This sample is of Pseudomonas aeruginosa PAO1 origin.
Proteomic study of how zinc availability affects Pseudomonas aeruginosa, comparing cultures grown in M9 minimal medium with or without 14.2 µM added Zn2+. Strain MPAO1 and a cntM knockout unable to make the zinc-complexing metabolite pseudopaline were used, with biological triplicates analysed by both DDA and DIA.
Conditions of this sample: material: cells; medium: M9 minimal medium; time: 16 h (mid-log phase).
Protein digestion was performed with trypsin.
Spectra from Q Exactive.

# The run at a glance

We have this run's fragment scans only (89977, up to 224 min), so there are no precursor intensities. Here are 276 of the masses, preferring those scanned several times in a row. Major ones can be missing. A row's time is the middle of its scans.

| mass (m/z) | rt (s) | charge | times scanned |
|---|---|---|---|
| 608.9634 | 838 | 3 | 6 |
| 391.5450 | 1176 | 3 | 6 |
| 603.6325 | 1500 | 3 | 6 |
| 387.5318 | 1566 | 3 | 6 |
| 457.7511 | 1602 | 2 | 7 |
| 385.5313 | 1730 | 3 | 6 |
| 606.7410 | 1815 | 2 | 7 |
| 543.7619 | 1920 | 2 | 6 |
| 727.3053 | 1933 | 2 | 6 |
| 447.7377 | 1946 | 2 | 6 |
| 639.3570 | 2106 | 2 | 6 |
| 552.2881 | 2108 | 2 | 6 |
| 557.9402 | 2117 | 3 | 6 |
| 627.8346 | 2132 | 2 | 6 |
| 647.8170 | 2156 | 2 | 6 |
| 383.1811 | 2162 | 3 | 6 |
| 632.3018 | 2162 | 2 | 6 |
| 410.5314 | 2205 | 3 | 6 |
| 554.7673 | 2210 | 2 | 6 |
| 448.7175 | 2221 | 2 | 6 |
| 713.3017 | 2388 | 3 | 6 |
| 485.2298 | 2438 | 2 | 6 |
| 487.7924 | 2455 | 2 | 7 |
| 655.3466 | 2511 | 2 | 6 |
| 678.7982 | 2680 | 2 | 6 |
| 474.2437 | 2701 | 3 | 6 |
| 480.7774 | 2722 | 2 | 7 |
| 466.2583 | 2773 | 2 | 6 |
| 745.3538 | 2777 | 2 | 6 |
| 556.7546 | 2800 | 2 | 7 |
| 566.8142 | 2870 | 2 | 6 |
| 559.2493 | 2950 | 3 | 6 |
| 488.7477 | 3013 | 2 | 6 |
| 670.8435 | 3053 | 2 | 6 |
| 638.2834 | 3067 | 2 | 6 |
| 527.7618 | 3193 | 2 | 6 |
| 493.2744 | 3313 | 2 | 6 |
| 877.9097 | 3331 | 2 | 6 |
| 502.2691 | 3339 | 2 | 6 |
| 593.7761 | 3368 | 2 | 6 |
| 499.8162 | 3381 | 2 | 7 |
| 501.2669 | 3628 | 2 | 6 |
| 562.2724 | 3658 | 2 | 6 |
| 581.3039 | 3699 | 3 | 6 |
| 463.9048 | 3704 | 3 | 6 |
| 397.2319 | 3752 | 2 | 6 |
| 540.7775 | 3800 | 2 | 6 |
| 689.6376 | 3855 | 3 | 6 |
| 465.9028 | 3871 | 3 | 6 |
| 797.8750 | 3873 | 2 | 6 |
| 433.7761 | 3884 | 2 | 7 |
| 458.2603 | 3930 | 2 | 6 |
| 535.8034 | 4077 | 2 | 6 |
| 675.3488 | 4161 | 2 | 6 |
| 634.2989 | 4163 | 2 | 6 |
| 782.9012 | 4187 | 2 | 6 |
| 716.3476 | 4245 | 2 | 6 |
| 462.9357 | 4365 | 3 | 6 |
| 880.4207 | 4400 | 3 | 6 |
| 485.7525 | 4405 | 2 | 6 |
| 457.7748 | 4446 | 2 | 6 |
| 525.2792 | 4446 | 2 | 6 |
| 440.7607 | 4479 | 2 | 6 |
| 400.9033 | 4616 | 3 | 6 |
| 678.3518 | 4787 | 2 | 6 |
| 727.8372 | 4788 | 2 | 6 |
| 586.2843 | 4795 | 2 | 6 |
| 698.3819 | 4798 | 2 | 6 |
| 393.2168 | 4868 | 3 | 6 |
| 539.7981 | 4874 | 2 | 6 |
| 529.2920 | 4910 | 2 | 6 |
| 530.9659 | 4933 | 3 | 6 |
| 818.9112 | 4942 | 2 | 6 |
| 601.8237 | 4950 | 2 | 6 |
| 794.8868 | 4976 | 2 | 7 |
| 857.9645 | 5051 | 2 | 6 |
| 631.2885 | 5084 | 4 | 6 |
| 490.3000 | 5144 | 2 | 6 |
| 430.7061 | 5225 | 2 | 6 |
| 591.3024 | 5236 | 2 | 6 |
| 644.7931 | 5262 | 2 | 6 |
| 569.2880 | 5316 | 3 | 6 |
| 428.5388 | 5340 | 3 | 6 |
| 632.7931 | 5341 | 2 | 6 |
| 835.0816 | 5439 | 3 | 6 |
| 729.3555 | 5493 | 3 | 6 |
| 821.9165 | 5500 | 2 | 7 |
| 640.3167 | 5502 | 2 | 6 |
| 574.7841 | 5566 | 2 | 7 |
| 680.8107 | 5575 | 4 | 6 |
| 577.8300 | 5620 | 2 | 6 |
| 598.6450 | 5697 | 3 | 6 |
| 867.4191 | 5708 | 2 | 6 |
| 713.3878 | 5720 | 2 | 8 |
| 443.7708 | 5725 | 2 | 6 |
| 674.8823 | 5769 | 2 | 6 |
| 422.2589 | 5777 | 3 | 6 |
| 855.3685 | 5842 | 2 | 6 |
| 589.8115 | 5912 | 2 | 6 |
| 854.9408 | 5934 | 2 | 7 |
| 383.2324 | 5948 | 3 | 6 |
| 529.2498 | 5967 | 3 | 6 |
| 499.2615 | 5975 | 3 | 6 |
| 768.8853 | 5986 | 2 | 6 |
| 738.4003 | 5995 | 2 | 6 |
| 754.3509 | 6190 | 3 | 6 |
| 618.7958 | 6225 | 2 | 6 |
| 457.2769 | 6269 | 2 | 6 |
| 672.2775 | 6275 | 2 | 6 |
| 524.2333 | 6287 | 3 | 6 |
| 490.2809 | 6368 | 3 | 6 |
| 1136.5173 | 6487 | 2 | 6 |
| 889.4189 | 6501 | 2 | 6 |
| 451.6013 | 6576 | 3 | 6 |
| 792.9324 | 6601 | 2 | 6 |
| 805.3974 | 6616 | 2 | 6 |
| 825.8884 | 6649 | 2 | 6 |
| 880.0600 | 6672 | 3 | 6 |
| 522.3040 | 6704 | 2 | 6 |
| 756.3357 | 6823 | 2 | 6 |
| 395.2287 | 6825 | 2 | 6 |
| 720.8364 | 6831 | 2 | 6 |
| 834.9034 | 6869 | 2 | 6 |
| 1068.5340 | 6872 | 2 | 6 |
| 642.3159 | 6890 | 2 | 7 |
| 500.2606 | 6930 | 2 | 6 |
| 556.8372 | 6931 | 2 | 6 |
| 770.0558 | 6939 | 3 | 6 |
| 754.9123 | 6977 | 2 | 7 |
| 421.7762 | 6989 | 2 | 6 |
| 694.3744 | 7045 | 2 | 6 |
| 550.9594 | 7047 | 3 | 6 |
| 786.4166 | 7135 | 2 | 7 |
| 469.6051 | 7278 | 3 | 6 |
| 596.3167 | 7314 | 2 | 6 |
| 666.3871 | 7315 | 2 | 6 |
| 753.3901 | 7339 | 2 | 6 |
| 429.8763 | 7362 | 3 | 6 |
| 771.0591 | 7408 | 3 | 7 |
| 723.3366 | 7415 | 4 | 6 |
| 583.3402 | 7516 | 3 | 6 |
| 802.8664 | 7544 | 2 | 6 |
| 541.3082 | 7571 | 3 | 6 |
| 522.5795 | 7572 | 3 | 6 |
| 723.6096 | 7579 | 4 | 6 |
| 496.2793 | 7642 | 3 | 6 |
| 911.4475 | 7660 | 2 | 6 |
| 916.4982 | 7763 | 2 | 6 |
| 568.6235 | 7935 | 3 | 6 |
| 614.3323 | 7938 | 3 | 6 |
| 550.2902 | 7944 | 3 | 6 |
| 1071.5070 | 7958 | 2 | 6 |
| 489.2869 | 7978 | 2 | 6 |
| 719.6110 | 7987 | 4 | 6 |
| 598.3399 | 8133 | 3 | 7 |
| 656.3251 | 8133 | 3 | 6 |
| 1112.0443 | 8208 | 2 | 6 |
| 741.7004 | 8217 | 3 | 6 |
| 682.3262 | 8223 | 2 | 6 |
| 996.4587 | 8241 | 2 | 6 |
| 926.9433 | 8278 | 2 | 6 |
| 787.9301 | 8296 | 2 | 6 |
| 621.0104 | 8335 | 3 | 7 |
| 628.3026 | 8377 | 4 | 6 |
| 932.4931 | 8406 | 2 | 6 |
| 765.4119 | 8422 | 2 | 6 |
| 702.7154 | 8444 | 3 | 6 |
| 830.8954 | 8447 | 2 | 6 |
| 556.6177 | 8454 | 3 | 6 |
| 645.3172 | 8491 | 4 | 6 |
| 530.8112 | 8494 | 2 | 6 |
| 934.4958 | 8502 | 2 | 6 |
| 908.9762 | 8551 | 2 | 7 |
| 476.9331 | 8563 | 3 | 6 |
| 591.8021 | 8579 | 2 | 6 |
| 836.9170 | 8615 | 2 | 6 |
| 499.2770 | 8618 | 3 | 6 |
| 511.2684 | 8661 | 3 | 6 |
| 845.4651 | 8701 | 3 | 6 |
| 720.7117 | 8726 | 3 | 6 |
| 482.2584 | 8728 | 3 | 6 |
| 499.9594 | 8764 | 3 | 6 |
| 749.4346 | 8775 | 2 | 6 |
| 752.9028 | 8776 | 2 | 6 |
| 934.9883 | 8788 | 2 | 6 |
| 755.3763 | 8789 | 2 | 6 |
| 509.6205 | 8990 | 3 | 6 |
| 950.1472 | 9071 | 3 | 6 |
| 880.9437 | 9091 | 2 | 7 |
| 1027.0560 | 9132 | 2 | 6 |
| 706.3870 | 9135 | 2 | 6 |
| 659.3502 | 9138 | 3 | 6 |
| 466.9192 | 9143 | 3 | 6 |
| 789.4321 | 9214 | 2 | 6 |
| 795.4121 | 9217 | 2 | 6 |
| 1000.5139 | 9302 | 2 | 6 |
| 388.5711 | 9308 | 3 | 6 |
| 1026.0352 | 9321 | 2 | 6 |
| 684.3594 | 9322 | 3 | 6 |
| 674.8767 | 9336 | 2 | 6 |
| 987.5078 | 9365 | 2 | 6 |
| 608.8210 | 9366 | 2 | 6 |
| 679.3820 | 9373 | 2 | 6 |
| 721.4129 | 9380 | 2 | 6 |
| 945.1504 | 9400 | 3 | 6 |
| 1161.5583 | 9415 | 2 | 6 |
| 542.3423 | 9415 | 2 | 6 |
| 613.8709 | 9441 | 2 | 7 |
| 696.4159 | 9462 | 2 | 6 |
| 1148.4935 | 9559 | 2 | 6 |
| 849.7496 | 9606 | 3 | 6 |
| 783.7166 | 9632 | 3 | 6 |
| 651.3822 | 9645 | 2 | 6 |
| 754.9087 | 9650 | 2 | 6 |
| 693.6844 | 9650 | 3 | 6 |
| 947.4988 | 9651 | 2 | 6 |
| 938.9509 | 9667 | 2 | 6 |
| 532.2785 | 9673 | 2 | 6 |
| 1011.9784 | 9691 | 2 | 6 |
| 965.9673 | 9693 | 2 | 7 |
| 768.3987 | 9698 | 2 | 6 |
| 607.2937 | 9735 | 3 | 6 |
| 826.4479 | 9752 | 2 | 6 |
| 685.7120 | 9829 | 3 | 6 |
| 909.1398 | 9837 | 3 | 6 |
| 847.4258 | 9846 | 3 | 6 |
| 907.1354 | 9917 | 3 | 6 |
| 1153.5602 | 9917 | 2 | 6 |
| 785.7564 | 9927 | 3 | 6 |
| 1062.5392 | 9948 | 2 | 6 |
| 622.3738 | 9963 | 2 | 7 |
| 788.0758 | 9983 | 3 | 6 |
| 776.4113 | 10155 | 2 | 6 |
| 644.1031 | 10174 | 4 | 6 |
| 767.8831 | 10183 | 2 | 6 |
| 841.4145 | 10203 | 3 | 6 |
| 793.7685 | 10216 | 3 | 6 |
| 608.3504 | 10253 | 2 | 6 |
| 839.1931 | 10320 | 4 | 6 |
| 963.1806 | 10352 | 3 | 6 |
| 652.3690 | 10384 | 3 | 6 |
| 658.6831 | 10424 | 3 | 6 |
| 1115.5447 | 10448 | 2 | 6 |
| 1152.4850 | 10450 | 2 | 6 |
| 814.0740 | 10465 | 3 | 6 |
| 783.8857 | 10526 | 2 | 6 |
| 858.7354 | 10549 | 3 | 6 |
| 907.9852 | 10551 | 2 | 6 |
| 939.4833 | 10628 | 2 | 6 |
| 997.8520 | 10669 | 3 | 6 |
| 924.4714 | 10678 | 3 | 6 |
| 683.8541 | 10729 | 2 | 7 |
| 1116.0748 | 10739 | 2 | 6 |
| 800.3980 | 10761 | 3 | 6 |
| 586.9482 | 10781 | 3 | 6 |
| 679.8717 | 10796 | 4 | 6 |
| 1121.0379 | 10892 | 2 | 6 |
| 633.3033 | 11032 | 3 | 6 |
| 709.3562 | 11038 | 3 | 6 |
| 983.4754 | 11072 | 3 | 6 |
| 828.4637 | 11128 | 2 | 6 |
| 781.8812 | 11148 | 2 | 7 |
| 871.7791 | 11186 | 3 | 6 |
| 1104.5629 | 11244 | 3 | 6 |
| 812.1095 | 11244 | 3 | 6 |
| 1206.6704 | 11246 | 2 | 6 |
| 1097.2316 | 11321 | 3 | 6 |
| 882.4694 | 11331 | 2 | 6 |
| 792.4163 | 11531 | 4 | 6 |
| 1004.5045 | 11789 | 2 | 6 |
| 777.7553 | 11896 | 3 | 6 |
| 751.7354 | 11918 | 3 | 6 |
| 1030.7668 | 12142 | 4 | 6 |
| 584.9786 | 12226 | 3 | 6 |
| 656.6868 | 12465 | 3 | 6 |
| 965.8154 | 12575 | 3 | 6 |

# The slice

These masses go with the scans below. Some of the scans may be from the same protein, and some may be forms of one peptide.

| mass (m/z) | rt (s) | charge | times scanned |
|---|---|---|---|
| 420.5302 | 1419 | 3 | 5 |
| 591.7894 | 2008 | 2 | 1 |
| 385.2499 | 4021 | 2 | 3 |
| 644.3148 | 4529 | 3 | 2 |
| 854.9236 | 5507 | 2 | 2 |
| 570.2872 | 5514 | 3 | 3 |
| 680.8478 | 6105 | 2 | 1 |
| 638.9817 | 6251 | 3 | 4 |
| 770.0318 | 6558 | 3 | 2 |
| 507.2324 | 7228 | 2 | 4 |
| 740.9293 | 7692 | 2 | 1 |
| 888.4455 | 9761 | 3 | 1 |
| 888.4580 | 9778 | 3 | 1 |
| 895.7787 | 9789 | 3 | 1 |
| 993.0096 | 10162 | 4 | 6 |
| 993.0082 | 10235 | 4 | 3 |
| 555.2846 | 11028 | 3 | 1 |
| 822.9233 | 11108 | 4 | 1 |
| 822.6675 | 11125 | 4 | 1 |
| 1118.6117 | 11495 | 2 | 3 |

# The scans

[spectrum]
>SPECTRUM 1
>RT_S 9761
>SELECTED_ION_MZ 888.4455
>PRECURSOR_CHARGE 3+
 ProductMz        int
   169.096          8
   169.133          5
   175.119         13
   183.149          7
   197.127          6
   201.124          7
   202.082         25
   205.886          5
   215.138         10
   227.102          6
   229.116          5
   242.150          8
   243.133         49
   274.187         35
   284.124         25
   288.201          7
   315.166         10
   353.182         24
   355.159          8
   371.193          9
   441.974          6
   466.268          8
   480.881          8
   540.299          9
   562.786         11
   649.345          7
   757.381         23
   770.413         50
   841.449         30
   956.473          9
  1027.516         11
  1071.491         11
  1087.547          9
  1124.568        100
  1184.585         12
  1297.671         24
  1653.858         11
Leading candidate: ELQISEENAGLLELPADAPVGQDVR (probable)
Source protein: Phenylalanine--tRNA ligase beta subunit (pheT, Q9I0A4)
Explained peaks:
- 175.119: y1
- 274.187: y2
- 770.413: y7
- 841.449: y8
- 956.473: y9
- 1027.516: y10
- 1124.568: y11
- 562.786: y11^2
- 243.133: b2
- 371.193: b3
- 1071.491: b10
- 1184.585: b11
- 1297.671: b12
- 353.182: b3-H2O
- 466.268: b4-H2O
- 215.138: a2
- 169.096: int. PA
- 169.133: int. PV-CO
- 197.127: int. PV
- 201.124: int. IS
- 242.150: int. LQ
- 284.124: int. PAD
- 355.159: int. PADA

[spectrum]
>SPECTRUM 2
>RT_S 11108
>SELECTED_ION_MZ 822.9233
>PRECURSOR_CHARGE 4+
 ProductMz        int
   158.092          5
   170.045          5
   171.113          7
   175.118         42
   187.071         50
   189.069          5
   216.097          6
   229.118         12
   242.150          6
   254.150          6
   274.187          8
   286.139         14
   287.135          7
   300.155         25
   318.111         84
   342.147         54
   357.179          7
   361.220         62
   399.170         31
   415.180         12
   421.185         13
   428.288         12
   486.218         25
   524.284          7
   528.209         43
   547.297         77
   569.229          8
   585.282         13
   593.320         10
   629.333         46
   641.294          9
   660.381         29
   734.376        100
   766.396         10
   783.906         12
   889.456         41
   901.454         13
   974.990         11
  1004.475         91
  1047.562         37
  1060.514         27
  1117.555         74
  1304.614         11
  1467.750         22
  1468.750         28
Leading candidate: ADVEAVLASAGALGDFSFVPGEHPALHPGQTAR selected as M+1 (probable)
Source protein: Phenylalanine--tRNA ligase beta subunit (pheT, Q9I0A4)
Explained peaks:
- 175.118: y1
- 629.333: y6
- 766.396: y7
- 1047.562: y10
- 524.284: y10^2
- 1467.750: y14
- 734.376: y14^2
- 783.906: y15^2
- 1060.514: y20^2
- 187.071: b2
- 286.139: b3
- 415.180: b4
- 486.218: b5
- 585.282: b6
- 158.092: y1-NH3
- 216.097: int. SAG
- 242.150: int. GAL
- 254.150: int. VPG
- 287.135: int. GQT
- 300.155: int. VEA
- 1468.750: y14 iso1

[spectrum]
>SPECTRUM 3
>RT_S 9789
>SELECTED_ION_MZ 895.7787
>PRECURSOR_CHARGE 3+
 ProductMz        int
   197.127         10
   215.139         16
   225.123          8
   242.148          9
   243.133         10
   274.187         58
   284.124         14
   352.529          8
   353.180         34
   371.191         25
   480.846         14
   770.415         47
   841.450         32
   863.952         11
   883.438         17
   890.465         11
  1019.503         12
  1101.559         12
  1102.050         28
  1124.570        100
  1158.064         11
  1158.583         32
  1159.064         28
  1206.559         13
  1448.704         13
Leading candidate: ELQISEENAGLLELPADAPVGQDVR + a sodium ion in place of a proton (+21.982 Da) (site open) (possible)
Source protein: Phenylalanine--tRNA ligase beta subunit (pheT, Q9I0A4), if the peptide is right
Explained peaks:
- 274.187: y2
- 770.415: y7
- 841.450: y8
- 1124.570: y11
- 1158.064: y22^2
- 243.133: b2
- 371.191: b3
- 1206.559: b11
- 225.123: b2-H2O
- 353.180: b3-H2O
- 215.139: a2
- 197.127: int. PV
- 242.148: int. LQ
- 284.124: int. PAD

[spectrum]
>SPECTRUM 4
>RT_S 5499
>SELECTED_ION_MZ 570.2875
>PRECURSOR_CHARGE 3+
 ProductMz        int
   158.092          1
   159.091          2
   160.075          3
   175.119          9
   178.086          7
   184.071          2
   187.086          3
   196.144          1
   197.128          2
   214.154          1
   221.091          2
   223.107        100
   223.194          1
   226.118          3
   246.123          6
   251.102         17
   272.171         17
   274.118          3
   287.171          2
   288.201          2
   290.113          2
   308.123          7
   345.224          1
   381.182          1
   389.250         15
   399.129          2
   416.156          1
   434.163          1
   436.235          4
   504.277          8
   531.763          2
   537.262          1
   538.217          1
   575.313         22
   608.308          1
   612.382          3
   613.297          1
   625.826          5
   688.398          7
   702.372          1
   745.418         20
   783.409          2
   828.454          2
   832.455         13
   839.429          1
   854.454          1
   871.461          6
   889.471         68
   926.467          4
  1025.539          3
Leading candidate: SWANPQVSHDELVAR (probable)
Source protein: Phenylalanine--tRNA ligase beta subunit (pheT, Q9I0A4)
Explained peaks:
- 175.119: y1
- 345.224: y3
- 702.372: y6
- 839.429: y7
- 926.467: y8
- 1025.539: y9
- 625.826: y11^2
- 274.118: b2
- 158.092: y1-NH3
- 246.123: a2
- 159.091: imm(W)
Further peaks fit a co-eluting peptide: SYGSGLADTLR (2+), giving b2 251.102, y2 288.201, b3 308.123, y3 389.250, y4 504.277, y5 575.313, y6 688.398, y7 745.418, y8 832.455, y9 889.471

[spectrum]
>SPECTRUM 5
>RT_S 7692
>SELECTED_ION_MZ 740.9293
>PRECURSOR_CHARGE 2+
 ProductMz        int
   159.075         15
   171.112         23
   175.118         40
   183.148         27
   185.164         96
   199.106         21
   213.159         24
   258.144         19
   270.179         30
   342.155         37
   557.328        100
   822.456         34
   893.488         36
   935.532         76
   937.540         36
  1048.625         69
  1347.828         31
Leading candidate: LVGYLGALHPELAK (probable)
Source protein: Phenylalanine--tRNA ligase beta subunit (pheT, Q9I0A4)
Explained peaks:
- 557.328: y5
- 935.532: y9
- 1048.625: y10
- 213.159: b2
- 270.179: b3
- 185.164: a2
- 171.112: int. LG

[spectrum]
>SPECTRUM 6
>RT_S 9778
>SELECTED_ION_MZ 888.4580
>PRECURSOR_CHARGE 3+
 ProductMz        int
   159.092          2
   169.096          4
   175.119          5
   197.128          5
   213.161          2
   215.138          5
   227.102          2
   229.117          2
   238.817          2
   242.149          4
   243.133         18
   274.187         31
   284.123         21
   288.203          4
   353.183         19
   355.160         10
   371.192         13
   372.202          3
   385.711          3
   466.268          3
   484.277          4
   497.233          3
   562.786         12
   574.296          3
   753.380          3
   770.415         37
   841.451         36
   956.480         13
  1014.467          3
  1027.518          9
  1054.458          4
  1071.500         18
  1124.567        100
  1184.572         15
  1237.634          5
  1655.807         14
The same precursor as scan 1 and at about the same time. The peaks in common include scan 1's y1, y2, y7, y8, y9, y10, y11 and y11^2.
Leading candidate: ELQISEENAGLLELPADAPVGQDVR (confident)
Source protein: Phenylalanine--tRNA ligase beta subunit (pheT, Q9I0A4)
Explained peaks:
- 175.119: y1
- 274.187: y2
- 574.296: y5
- 770.415: y7
- 385.711: y7^2
- 841.451: y8
- 956.480: y9
- 1027.518: y10
- 1124.567: y11
- 562.786: y11^2
- 243.133: b2
- 371.192: b3
- 484.277: b4
- 1014.467: b9
- 1071.500: b10
- 1184.572: b11
- 753.380: y7-NH3
- 353.183: b3-H2O
- 466.268: b4-H2O
- 1054.458: b10-NH3
- 215.138: a2
- 169.096: int. PA
- 197.128: int. PV
- 242.149: int. LQ
- 284.123: int. PAD
- 355.160: int. PADA
- 497.233: int. PVGQD

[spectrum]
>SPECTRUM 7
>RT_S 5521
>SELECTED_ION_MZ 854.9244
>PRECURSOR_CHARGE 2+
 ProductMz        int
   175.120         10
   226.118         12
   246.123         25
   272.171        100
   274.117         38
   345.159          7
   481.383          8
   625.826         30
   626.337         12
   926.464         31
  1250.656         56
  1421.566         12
Same neutral mass as scan 4, at another charge and at about the same time. The peaks in common include scan 4's b2, y1, y8 and y11^2.
Leading candidate: SWANPQVSHDELVAR (probable)
Source protein: Phenylalanine--tRNA ligase beta subunit (pheT, Q9I0A4)
Explained peaks:
- 175.120: y1
- 926.464: y8
- 1250.656: y11
- 625.826: y11^2
- 274.117: b2
- 345.159: b3
- 246.123: a2
- 226.118: int. PQ

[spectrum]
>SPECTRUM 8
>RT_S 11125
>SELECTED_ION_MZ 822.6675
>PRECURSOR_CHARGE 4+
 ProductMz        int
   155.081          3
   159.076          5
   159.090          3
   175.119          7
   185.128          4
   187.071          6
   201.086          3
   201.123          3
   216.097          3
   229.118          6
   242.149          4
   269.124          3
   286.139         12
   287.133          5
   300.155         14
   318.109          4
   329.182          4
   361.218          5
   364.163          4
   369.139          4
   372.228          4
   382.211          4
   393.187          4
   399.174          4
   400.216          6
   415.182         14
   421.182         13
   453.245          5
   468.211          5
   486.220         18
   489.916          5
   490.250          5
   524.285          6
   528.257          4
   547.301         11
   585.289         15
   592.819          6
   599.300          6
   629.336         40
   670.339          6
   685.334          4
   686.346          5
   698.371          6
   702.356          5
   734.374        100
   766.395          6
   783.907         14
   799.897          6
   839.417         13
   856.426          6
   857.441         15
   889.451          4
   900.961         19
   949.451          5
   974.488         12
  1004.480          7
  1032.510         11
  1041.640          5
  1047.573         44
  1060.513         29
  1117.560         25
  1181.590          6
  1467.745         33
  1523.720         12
Leading candidate: ADVEAVLASAGALGDFSFVPGEHPALHPGQTAR (confident)
Source protein: Phenylalanine--tRNA ligase beta subunit (pheT, Q9I0A4)
Explained peaks:
- 175.119: y1
- 629.336: y6
- 766.395: y7
- 1047.573: y10
- 524.285: y10^2
- 592.819: y11^2
- 1467.745: y14
- 734.374: y14^2
- 489.916: y14^3
- 783.907: y15^2
- 857.441: y16^2
- 900.961: y17^2
- 974.488: y18^2
- 1060.513: y20^2
- 187.071: b2
- 286.139: b3
- 415.182: b4
- 486.220: b5
- 585.289: b6
- 698.371: b7
- 468.211: b5-H2O
- 159.076: a2
- 155.081: int. PG
- 185.128: int. LA
- 201.086: int. EA
- 201.123: int. VE-CO
- 216.097: int. SAG
- 229.118: int. VE
- 242.149: int. GAL
- 269.124: int. GQT-H2O
- 287.133: int. GQT
- 300.155: int. VEA
- 364.163: int. EHP
- 421.182: int. PGEH
- 490.250: y14^3 iso1

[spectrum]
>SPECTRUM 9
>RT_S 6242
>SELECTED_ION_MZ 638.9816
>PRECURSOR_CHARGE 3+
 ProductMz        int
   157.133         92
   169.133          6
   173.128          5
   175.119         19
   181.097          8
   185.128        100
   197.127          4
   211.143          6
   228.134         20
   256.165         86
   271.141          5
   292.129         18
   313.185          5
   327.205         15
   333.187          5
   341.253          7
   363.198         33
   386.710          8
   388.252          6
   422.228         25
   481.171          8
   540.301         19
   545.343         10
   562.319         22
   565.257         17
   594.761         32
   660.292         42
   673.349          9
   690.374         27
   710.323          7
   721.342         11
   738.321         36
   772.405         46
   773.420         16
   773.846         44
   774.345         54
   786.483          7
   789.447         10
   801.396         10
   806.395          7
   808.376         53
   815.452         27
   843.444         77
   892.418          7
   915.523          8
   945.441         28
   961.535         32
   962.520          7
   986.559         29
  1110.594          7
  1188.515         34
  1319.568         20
Leading candidate: ALAIAGVMGGEHSGVSDSTR (confident)
Source protein: Phenylalanine--tRNA ligase beta subunit (pheT, Q9I0A4)
Explained peaks:
- 175.119: y1
- 363.198: y3
- 565.257: y5
- 721.342: y7
- 808.376: y8
- 945.441: y9
- 1188.515: y12
- 594.761: y12^2
- 1319.568: y13
- 660.292: y13^2
- 738.321: y15^2
- 773.846: y16^2
- 185.128: b2
- 256.165: b3
- 157.133: a2
- 228.134: int. AGV
- 313.185: int. AIAG
- 774.345: y16^2 iso1
Further peaks fit a co-eluting peptide: RPIYAGNAIATVQSSAAVK (3+), giving y4 388.252, y6 562.319, y7 690.374, b7 772.405, y8 789.447, b8 843.444

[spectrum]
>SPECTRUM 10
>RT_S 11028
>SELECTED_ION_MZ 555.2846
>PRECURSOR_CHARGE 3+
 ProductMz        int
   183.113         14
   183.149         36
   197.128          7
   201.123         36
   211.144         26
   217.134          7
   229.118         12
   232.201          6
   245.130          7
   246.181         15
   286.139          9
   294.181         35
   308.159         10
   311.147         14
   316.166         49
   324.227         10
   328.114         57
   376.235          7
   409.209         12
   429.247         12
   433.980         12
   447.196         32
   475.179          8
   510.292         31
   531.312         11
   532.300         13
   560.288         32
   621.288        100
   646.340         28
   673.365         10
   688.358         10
Leading candidate: IPFAMIGAELPDDFK (confident)
Source protein: Phenylalanine--tRNA ligase beta subunit (pheT, Q9I0A4)
Explained peaks:
- 294.181: y2
- 409.209: y3
- 621.288: y5
- 311.147: y5^2
- 211.144: b2
- 429.247: b4
- 560.288: b5
- 673.365: b6
- 183.149: a2
- 217.134: int. PF-CO
- 245.130: int. PF
- 316.166: int. PFA
- 328.114: int. PDD
- 475.179: int. PDDF

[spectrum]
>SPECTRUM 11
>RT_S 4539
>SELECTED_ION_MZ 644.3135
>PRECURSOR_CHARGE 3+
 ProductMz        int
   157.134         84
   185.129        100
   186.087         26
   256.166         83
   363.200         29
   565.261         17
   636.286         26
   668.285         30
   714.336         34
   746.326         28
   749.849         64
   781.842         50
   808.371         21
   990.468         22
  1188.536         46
Relative to scan 9, this peptide measures about 16.00 Da heavier. Recurring here: scan 9's b2, b3, y3, y5, y8 and y12. Moved by the same mass, divided by the ion's charge: scan 9's y13^2 to 668.285, y15^2 to 746.326, y16^2 to 781.842.
Leading candidate: ALAIAGVM(ox)GGEHSGVSDSTR (probable)
Source protein: Phenylalanine--tRNA ligase beta subunit (pheT, Q9I0A4)
Explained peaks:
- 363.200: y3
- 565.261: y5
- 808.371: y8
- 1188.536: y12
- 668.285: y13^2
- 746.326: y15^2
- 781.842: y16^2
- 185.129: b2
- 256.166: b3
- 636.286: y13-CH4SO^2
- 749.849: y16-CH4SO^2
- 157.134: a2

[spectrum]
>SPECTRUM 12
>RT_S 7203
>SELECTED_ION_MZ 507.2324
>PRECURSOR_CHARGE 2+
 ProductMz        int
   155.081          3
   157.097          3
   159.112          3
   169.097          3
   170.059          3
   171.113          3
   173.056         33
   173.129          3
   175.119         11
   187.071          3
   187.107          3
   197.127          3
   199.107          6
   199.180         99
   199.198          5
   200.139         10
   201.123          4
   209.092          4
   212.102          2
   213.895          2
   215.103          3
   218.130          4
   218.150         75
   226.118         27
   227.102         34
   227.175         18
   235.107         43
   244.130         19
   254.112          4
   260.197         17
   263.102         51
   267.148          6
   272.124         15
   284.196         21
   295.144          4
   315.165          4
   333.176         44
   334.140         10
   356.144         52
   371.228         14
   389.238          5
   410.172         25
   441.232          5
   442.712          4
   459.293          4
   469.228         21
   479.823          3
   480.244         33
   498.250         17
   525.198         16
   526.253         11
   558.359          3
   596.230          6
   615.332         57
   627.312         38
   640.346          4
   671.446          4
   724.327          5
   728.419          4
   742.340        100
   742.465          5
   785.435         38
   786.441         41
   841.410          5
Leading candidate: DGVDFFDAK (confident)
Source protein: Phenylalanine--tRNA ligase beta subunit (pheT, Q9I0A4)
Explained peaks:
- 218.150: y2
- 333.176: y3
- 480.244: y4
- 627.312: y5
- 742.340: y6
- 841.410: y7
- 173.056: b2
- 272.124: b3
- 200.139: y2-H2O
- 201.123: y2-NH3
- 315.165: y3-H2O
- 724.327: y6-H2O
- 254.112: b3-H2O
- 244.130: a3
- 334.140: int. FDA
- 410.172: int. DFF
- 525.198: int. DFFD
Further peaks fit a co-eluting peptide: LIGLPEEIK (2+), giving b2 227.175, y2 260.197, b3 284.196, y3 389.238, y5 615.332, y6 728.419, y7 785.435

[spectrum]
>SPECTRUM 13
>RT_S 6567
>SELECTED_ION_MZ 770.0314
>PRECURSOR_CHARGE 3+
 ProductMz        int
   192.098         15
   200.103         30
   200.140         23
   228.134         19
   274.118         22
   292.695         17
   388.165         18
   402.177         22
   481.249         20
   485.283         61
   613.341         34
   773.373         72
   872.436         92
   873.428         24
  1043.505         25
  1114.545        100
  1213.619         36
Leading candidate: VC(cam)QVSNGSETFQVVC(cam)GAPNVR (probable)
Source protein: Phenylalanine--tRNA ligase beta subunit (pheT, Q9I0A4)
Explained peaks:
- 485.283: y4
- 613.341: y6
- 773.373: y7
- 872.436: y8
- 388.165: b3
- 200.140: int. QV-CO
- 228.134: int. QV

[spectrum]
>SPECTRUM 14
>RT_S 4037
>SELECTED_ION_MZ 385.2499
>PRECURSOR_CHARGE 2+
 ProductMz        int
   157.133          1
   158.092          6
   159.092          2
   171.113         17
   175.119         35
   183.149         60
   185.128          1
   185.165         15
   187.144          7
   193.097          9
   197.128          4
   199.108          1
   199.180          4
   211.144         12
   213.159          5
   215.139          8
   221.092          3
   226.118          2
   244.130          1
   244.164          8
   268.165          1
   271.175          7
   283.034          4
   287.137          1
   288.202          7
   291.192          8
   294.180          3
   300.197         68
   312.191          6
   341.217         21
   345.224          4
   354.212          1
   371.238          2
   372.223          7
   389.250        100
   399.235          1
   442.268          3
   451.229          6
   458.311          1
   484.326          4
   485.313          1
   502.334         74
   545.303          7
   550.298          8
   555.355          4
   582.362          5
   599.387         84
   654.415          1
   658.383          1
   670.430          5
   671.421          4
Leading candidate: VAPITLR (confident)
Source protein: Phenylalanine--tRNA ligase beta subunit (pheT, Q9I0A4)
Explained peaks:
- 175.119: y1
- 288.202: y2
- 389.250: y3
- 502.334: y4
- 599.387: y5
- 300.197: y5^2
- 670.430: y6
- 171.113: b2
- 268.165: b3
- 158.092: y1-NH3
- 271.175: y2-NH3
- 371.238: y3-H2O
- 372.223: y3-NH3
- 484.326: y4-H2O
- 582.362: y5-NH3
- 291.192: y5-H2O^2
- 183.149: int. PI-CO
- 187.144: int. IT-CO
- 197.128: int. IT-H2O
- 211.144: int. PI
- 215.139: int. IT
- 294.180: int. PIT-H2O
- 312.191: int. PIT

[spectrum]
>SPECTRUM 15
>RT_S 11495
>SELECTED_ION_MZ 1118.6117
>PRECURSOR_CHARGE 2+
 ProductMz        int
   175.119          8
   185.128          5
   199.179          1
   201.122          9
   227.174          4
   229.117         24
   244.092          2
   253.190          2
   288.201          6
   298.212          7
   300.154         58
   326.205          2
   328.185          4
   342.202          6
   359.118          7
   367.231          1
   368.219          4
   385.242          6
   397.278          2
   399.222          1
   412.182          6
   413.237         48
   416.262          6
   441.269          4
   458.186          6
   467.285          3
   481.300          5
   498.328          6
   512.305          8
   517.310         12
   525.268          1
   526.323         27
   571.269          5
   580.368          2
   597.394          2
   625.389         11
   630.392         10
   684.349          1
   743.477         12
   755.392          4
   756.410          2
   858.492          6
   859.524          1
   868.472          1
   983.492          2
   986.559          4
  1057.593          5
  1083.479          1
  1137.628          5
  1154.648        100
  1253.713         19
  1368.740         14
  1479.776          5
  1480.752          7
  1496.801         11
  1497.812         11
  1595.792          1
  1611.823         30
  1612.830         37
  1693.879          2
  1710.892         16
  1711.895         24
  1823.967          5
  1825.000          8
Leading candidate: DLALLVDQDVPAQDILTQIR (confident)
Source protein: Phenylalanine--tRNA ligase beta subunit (pheT, Q9I0A4)
Explained peaks:
- 175.119: y1
- 288.201: y2
- 416.262: y3
- 517.310: y4
- 630.392: y5
- 743.477: y6
- 858.492: y7
- 986.559: y8
- 1057.593: y9
- 1154.648: y10
- 1253.713: y11
- 1368.740: y12
- 1496.801: y13
- 1611.823: y14
- 1710.892: y15
- 1823.967: y16
- 229.117: b2
- 300.154: b3
- 413.237: b4
- 526.323: b5
- 625.389: b6
- 868.472: b8
- 983.492: b9
- 1137.628: y10-NH3
- 1479.776: y13-NH3
- 1693.879: y15-NH3
- 201.122: a2
- 385.242: a4
- 498.328: a5
- 597.394: a6
- 185.128: int. LA
- 199.179: int. LL-CO
- 227.174: int. LL
- 244.092: int. DQ
- 298.212: int. LAL
- 328.185: int. LVD
- 342.202: int. DIL
- 359.118: int. DQD
- 397.278: int. ALLV
- 412.182: int. PAQD
- 441.269: int. LLVD
- 458.186: int. VDQD
- 525.268: int. PAQDI
- 1497.812: y13 iso1
- 1612.830: y14 iso1
- 1711.895: y15 iso1

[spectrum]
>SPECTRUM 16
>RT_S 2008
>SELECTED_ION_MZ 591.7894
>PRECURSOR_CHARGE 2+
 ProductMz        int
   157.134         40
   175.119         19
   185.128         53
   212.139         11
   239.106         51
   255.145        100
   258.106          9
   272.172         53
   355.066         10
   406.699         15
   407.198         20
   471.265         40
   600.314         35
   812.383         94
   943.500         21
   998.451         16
Leading candidate: IAADPDEPQAR (confident)
Source protein: RecBCD enzyme subunit RecB (recB, Q9HWB6)
Explained peaks:
- 175.119: y1
- 471.265: y4
- 600.314: y5
- 812.383: y7
- 406.699: y7^2
- 998.451: y9
- 185.128: b2
- 157.134: a2
- 258.106: int. AAD

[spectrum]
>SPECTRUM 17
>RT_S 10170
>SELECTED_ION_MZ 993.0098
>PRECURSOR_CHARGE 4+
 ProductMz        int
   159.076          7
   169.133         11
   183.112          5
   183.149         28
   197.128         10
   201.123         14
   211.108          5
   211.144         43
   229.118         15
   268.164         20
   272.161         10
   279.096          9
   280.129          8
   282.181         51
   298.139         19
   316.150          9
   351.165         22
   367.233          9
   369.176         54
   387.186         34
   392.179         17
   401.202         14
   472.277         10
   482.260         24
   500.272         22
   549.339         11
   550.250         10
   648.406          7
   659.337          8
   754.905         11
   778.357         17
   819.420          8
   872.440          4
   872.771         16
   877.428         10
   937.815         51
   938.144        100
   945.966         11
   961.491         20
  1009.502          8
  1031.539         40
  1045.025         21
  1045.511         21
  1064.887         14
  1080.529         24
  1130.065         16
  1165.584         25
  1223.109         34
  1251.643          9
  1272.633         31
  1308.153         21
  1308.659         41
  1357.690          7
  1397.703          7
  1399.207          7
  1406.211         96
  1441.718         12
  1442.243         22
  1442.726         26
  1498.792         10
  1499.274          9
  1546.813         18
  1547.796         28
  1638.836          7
Leading candidate: EVSAIYDVPLAPVAVDAVAAQHDETRPVELAAPAAC(cam)PR (confident)
Source protein: Phenylalanine--tRNA ligase beta subunit (pheT, Q9I0A4)
Explained peaks:
- 1251.643: y12
- 754.905: y14^2
- 819.420: y15^2
- 1009.502: y18^2
- 1045.025: y19^2
- 1080.529: y20^2
- 1130.065: y21^2
- 1165.584: y22^2
- 1223.109: y23^2
- 1272.633: y24^2
- 1308.153: y25^2
- 872.440: y25^3
- 1357.690: y26^2
- 1406.211: y27^2
- 937.815: y27^3
- 1441.718: y28^2
- 961.491: y28^3
- 1546.813: y30^2
- 1031.539: y30^3
- 229.118: b2
- 316.150: b3
- 387.186: b4
- 500.272: b5
- 778.357: b7
- 877.428: b8
- 1397.703: y27-NH3^2
- 211.108: b2-H2O
- 298.139: b3-H2O
- 369.176: b4-H2O
- 482.260: b5-H2O
- 1399.207: b27-H2O^2
- 201.123: a2
- 472.277: a5
- 159.076: int. SA
- 169.133: int. VP-CO
- 183.149: int. PL-CO
- 197.128: int. VP
- 211.144: int. PL
- 268.164: int. APV
- 272.161: int. SAI
- 279.096: int. YD
- 282.181: int. PLA
- 367.233: int. PVAV
- 392.179: int. IYD
- 549.339: int. PLAPVA
- 938.144: y27^3 iso1
- 1308.659: y25^2 iso1

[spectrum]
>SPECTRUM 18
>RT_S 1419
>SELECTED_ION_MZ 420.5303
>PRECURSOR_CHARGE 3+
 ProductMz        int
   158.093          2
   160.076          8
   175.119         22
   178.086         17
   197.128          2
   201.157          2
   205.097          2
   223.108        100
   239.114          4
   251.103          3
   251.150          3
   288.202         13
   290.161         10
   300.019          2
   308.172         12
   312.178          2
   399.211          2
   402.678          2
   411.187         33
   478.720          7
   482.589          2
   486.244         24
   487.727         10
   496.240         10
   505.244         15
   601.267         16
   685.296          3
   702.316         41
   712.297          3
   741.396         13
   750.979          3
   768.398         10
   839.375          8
Leading candidate: SYGLHTDSSHR (confident)
Source protein: Phenylalanine--tRNA ligase beta subunit (pheT, Q9I0A4)
Explained peaks:
- 175.119: y1
- 312.178: y2
- 399.211: y3
- 486.244: y4
- 601.267: y5
- 702.316: y6
- 839.375: y7
- 505.244: y9^2
- 251.103: b2
- 158.093: y1-NH3
- 685.296: y6-NH3
- 411.187: y7-H2O^2
- 496.240: y9-H2O^2
- 223.108: a2
- 239.114: int. HT
- 251.150: int. LH
- 308.172: int. GLH

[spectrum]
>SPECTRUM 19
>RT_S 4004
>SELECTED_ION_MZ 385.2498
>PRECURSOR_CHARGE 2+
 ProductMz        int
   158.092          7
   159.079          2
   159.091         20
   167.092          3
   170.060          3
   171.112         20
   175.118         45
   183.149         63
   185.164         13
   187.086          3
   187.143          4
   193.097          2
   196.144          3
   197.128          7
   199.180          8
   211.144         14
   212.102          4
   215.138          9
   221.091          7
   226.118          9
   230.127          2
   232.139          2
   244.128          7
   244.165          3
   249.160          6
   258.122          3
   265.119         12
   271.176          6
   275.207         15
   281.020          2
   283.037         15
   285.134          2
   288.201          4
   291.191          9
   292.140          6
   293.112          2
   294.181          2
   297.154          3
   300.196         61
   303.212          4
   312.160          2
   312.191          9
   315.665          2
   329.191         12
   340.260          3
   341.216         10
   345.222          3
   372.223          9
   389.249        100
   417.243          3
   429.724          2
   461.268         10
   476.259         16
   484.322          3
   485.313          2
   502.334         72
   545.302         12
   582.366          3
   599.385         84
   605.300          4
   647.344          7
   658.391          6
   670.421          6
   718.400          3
The same precursor as scan 14. The peaks in common include that scan's b2, y1, y2, y3, y4, y5, y5^2 and y6.
Leading candidate: VAPITLR (confident)
Source protein: Phenylalanine--tRNA ligase beta subunit (pheT, Q9I0A4)
Explained peaks:
- 175.118: y1
- 288.201: y2
- 389.249: y3
- 502.334: y4
- 599.385: y5
- 300.196: y5^2
- 670.421: y6
- 171.112: b2
- 158.092: y1-NH3
- 271.176: y2-NH3
- 372.223: y3-NH3
- 484.322: y4-H2O
- 291.191: y5-H2O^2
- 183.149: int. PI-CO
- 187.143: int. IT-CO
- 197.128: int. IT-H2O
- 211.144: int. PI
- 215.138: int. IT
- 294.181: int. PIT-H2O
- 312.191: int. PIT

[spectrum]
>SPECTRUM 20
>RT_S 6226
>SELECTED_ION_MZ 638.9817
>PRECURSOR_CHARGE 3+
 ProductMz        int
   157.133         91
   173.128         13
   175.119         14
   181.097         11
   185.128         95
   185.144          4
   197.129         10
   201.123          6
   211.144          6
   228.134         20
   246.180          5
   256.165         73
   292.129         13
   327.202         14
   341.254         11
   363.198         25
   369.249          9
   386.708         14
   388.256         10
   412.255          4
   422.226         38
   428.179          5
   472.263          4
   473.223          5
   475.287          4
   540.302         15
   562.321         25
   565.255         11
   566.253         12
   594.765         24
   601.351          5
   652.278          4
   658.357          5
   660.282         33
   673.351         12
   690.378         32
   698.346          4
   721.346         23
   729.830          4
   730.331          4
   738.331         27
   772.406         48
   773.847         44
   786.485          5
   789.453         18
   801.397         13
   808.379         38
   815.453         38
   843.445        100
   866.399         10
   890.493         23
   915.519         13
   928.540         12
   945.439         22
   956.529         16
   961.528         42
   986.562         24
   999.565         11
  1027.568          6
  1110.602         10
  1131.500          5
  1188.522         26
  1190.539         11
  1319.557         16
The same precursor as scan 9 and at about the same time. The peaks in common include that scan's y8, y9, y12, y12^2, y13, y13^2, y15^2 and y16^2.
Leading candidate: ALAIAGVMGGEHSGVSDSTR (confident)
Source protein: Phenylalanine--tRNA ligase beta subunit (pheT, Q9I0A4)
Explained peaks:
- 175.119: y1
- 363.198: y3
- 565.255: y5
- 721.346: y7
- 808.379: y8
- 945.439: y9
- 473.223: y9^2
- 1131.500: y11
- 566.253: y11^2
- 1188.522: y12
- 594.765: y12^2
- 1319.557: y13
- 660.282: y13^2
- 738.331: y15^2
- 773.847: y16^2
- 185.128: b2
- 256.165: b3
- 369.249: b4
- 157.133: a2
- 341.254: a4
- 228.134: int. AGV
Further peaks fit a co-eluting peptide: RPIYAGNAIATVQSSAAVK (3+), giving y2 246.180, y4 388.256, y5 475.287, y6 562.321, y7 690.378, b7 772.406, b8 843.445, y9 890.493, b9 956.529, y10 961.528, b10 1027.568

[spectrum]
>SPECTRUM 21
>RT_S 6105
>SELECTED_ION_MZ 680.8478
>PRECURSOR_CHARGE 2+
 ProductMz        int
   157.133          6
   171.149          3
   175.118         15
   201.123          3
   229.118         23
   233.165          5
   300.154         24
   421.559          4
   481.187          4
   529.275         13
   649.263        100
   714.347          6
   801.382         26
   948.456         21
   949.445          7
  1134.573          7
Leading candidate: LDALFSGQPGAER (confident)
Source protein: RecBCD enzyme subunit RecB (recB, Q9HWB6)
Explained peaks:
- 175.118: y1
- 529.275: y5
- 714.347: y7
- 801.382: y8
- 948.456: y9
- 229.118: b2
- 300.154: b3
- 201.123: a2

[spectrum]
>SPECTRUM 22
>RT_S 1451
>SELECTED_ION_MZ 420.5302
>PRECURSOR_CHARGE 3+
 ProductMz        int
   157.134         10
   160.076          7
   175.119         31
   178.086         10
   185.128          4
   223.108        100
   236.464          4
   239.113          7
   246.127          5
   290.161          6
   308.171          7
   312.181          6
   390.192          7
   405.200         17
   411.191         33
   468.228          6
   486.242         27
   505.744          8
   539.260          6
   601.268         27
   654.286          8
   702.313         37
Same precursor as scan 18. Shared peaks include that scan's y1, y2, y4, y5 and y6.
Leading candidate: SYGLHTDSSHR (confident)
Source protein: Phenylalanine--tRNA ligase beta subunit (pheT, Q9I0A4)
Explained peaks:
- 175.119: y1
- 312.181: y2
- 486.242: y4
- 601.268: y5
- 702.313: y6
- 468.228: y4-H2O
- 411.191: y7-H2O^2
- 223.108: a2
- 239.113: int. HT
- 308.171: int. GLH

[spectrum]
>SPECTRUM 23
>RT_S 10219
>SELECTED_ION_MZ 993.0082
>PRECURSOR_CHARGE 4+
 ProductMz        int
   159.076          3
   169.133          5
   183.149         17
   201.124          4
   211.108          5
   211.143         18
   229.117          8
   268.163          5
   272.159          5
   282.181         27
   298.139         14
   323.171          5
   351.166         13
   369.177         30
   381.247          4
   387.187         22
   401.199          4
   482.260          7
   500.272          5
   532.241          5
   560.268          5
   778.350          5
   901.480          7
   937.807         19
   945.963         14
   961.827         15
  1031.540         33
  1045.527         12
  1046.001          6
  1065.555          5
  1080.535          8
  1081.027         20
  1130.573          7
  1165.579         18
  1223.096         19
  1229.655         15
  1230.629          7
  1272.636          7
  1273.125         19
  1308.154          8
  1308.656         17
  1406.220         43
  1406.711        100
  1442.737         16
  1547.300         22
The same precursor as scan 17. The peaks in common include that scan's y20^2, y22^2, y23^2, y24^2, y25^2, y27^2, y27^3 and y30^3.
Leading candidate: EVSAIYDVPLAPVAVDAVAAQHDETRPVELAAPAAC(cam)PR (probable)
Source protein: Phenylalanine--tRNA ligase beta subunit (pheT, Q9I0A4)
Explained peaks:
- 1080.535: y20^2
- 1165.579: y22^2
- 1223.096: y23^2
- 1272.636: y24^2
- 1308.154: y25^2
- 1406.220: y27^2
- 937.807: y27^3
- 1031.540: y30^3
- 229.117: b2
- 387.187: b4
- 500.272: b5
- 778.350: b7
- 211.108: b2-H2O
- 298.139: b3-H2O
- 369.177: b4-H2O
- 482.260: b5-H2O
- 1273.125: b25-NH3^2
- 201.124: a2
- 159.076: int. SA
- 183.149: int. PL-CO
- 211.143: int. PL
- 272.159: int. SAI
- 282.181: int. PLA
- 381.247: int. VPLA
- 1308.656: y25^2 iso1
- 1406.711: y27^2 iso1

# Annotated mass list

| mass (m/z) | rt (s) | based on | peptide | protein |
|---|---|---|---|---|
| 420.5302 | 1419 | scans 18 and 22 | SYGLHTDSSHR | pheT |
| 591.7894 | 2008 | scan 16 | IAADPDEPQAR | recB |
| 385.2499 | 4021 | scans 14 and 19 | VAPITLR | pheT |
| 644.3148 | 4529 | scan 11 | ALAIAGVM(ox)GGEHSGVSDSTR | pheT |
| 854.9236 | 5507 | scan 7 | SWANPQVSHDELVAR | pheT |
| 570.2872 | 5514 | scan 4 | SWANPQVSHDELVAR | pheT |
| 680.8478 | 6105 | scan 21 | LDALFSGQPGAER | recB |
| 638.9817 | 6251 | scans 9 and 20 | ALAIAGVMGGEHSGVSDSTR | pheT |
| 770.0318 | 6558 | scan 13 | VC(cam)QVSNGSETFQVVC(cam)GAPNVR | pheT |
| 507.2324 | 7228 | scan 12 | DGVDFFDAK | pheT |
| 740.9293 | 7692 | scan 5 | LVGYLGALHPELAK | pheT |
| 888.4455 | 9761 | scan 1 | ELQISEENAGLLELPADAPVGQDVR | pheT |
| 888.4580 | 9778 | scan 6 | ELQISEENAGLLELPADAPVGQDVR | pheT |
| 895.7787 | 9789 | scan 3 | ELQISEENAGLLELPADAPVGQDVR and a sodium ion in place of a proton (+21.982 Da), position not fixed by the fragments (only a guess) | pheT, if the peptide is right |
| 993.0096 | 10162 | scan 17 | EVSAIYDVPLAPVAVDAVAAQHDETRPVELAAPAAC(cam)PR | pheT |
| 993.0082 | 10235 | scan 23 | EVSAIYDVPLAPVAVDAVAAQHDETRPVELAAPAAC(cam)PR | pheT |
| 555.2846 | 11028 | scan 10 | IPFAMIGAELPDDFK | pheT |
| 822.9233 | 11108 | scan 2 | ADVEAVLASAGALGDFSFVPGEHPALHPGQTAR selected as M+1 | pheT |
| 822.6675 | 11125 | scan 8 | ADVEAVLASAGALGDFSFVPGEHPALHPGQTAR | pheT |
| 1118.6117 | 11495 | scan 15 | DLALLVDQDVPAQDILTQIR | pheT |

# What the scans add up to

- Scans 1, 2, 4, 5, 6, 7, 8, 9, 10, 11, 12, 13, 14, 15, 17, 18, 19, 20, 22 and 23: 12 peptides of Phenylalanine--tRNA ligase beta subunit (pheT, Q9I0A4). These scans cover residues 10-24, 64-84, 89-103, 123-147, 177-214, 309-328, 348-358, 402-408, 607-648, 655-668 and 706-725 of its 792 residues. Scan 3 may belong here too.
- Scans 16 and 21: 2 peptides of RecBCD enzyme subunit RecB (recB, Q9HWB6). These scans cover residues 421-431 and 1233-1245 of its 1245 residues.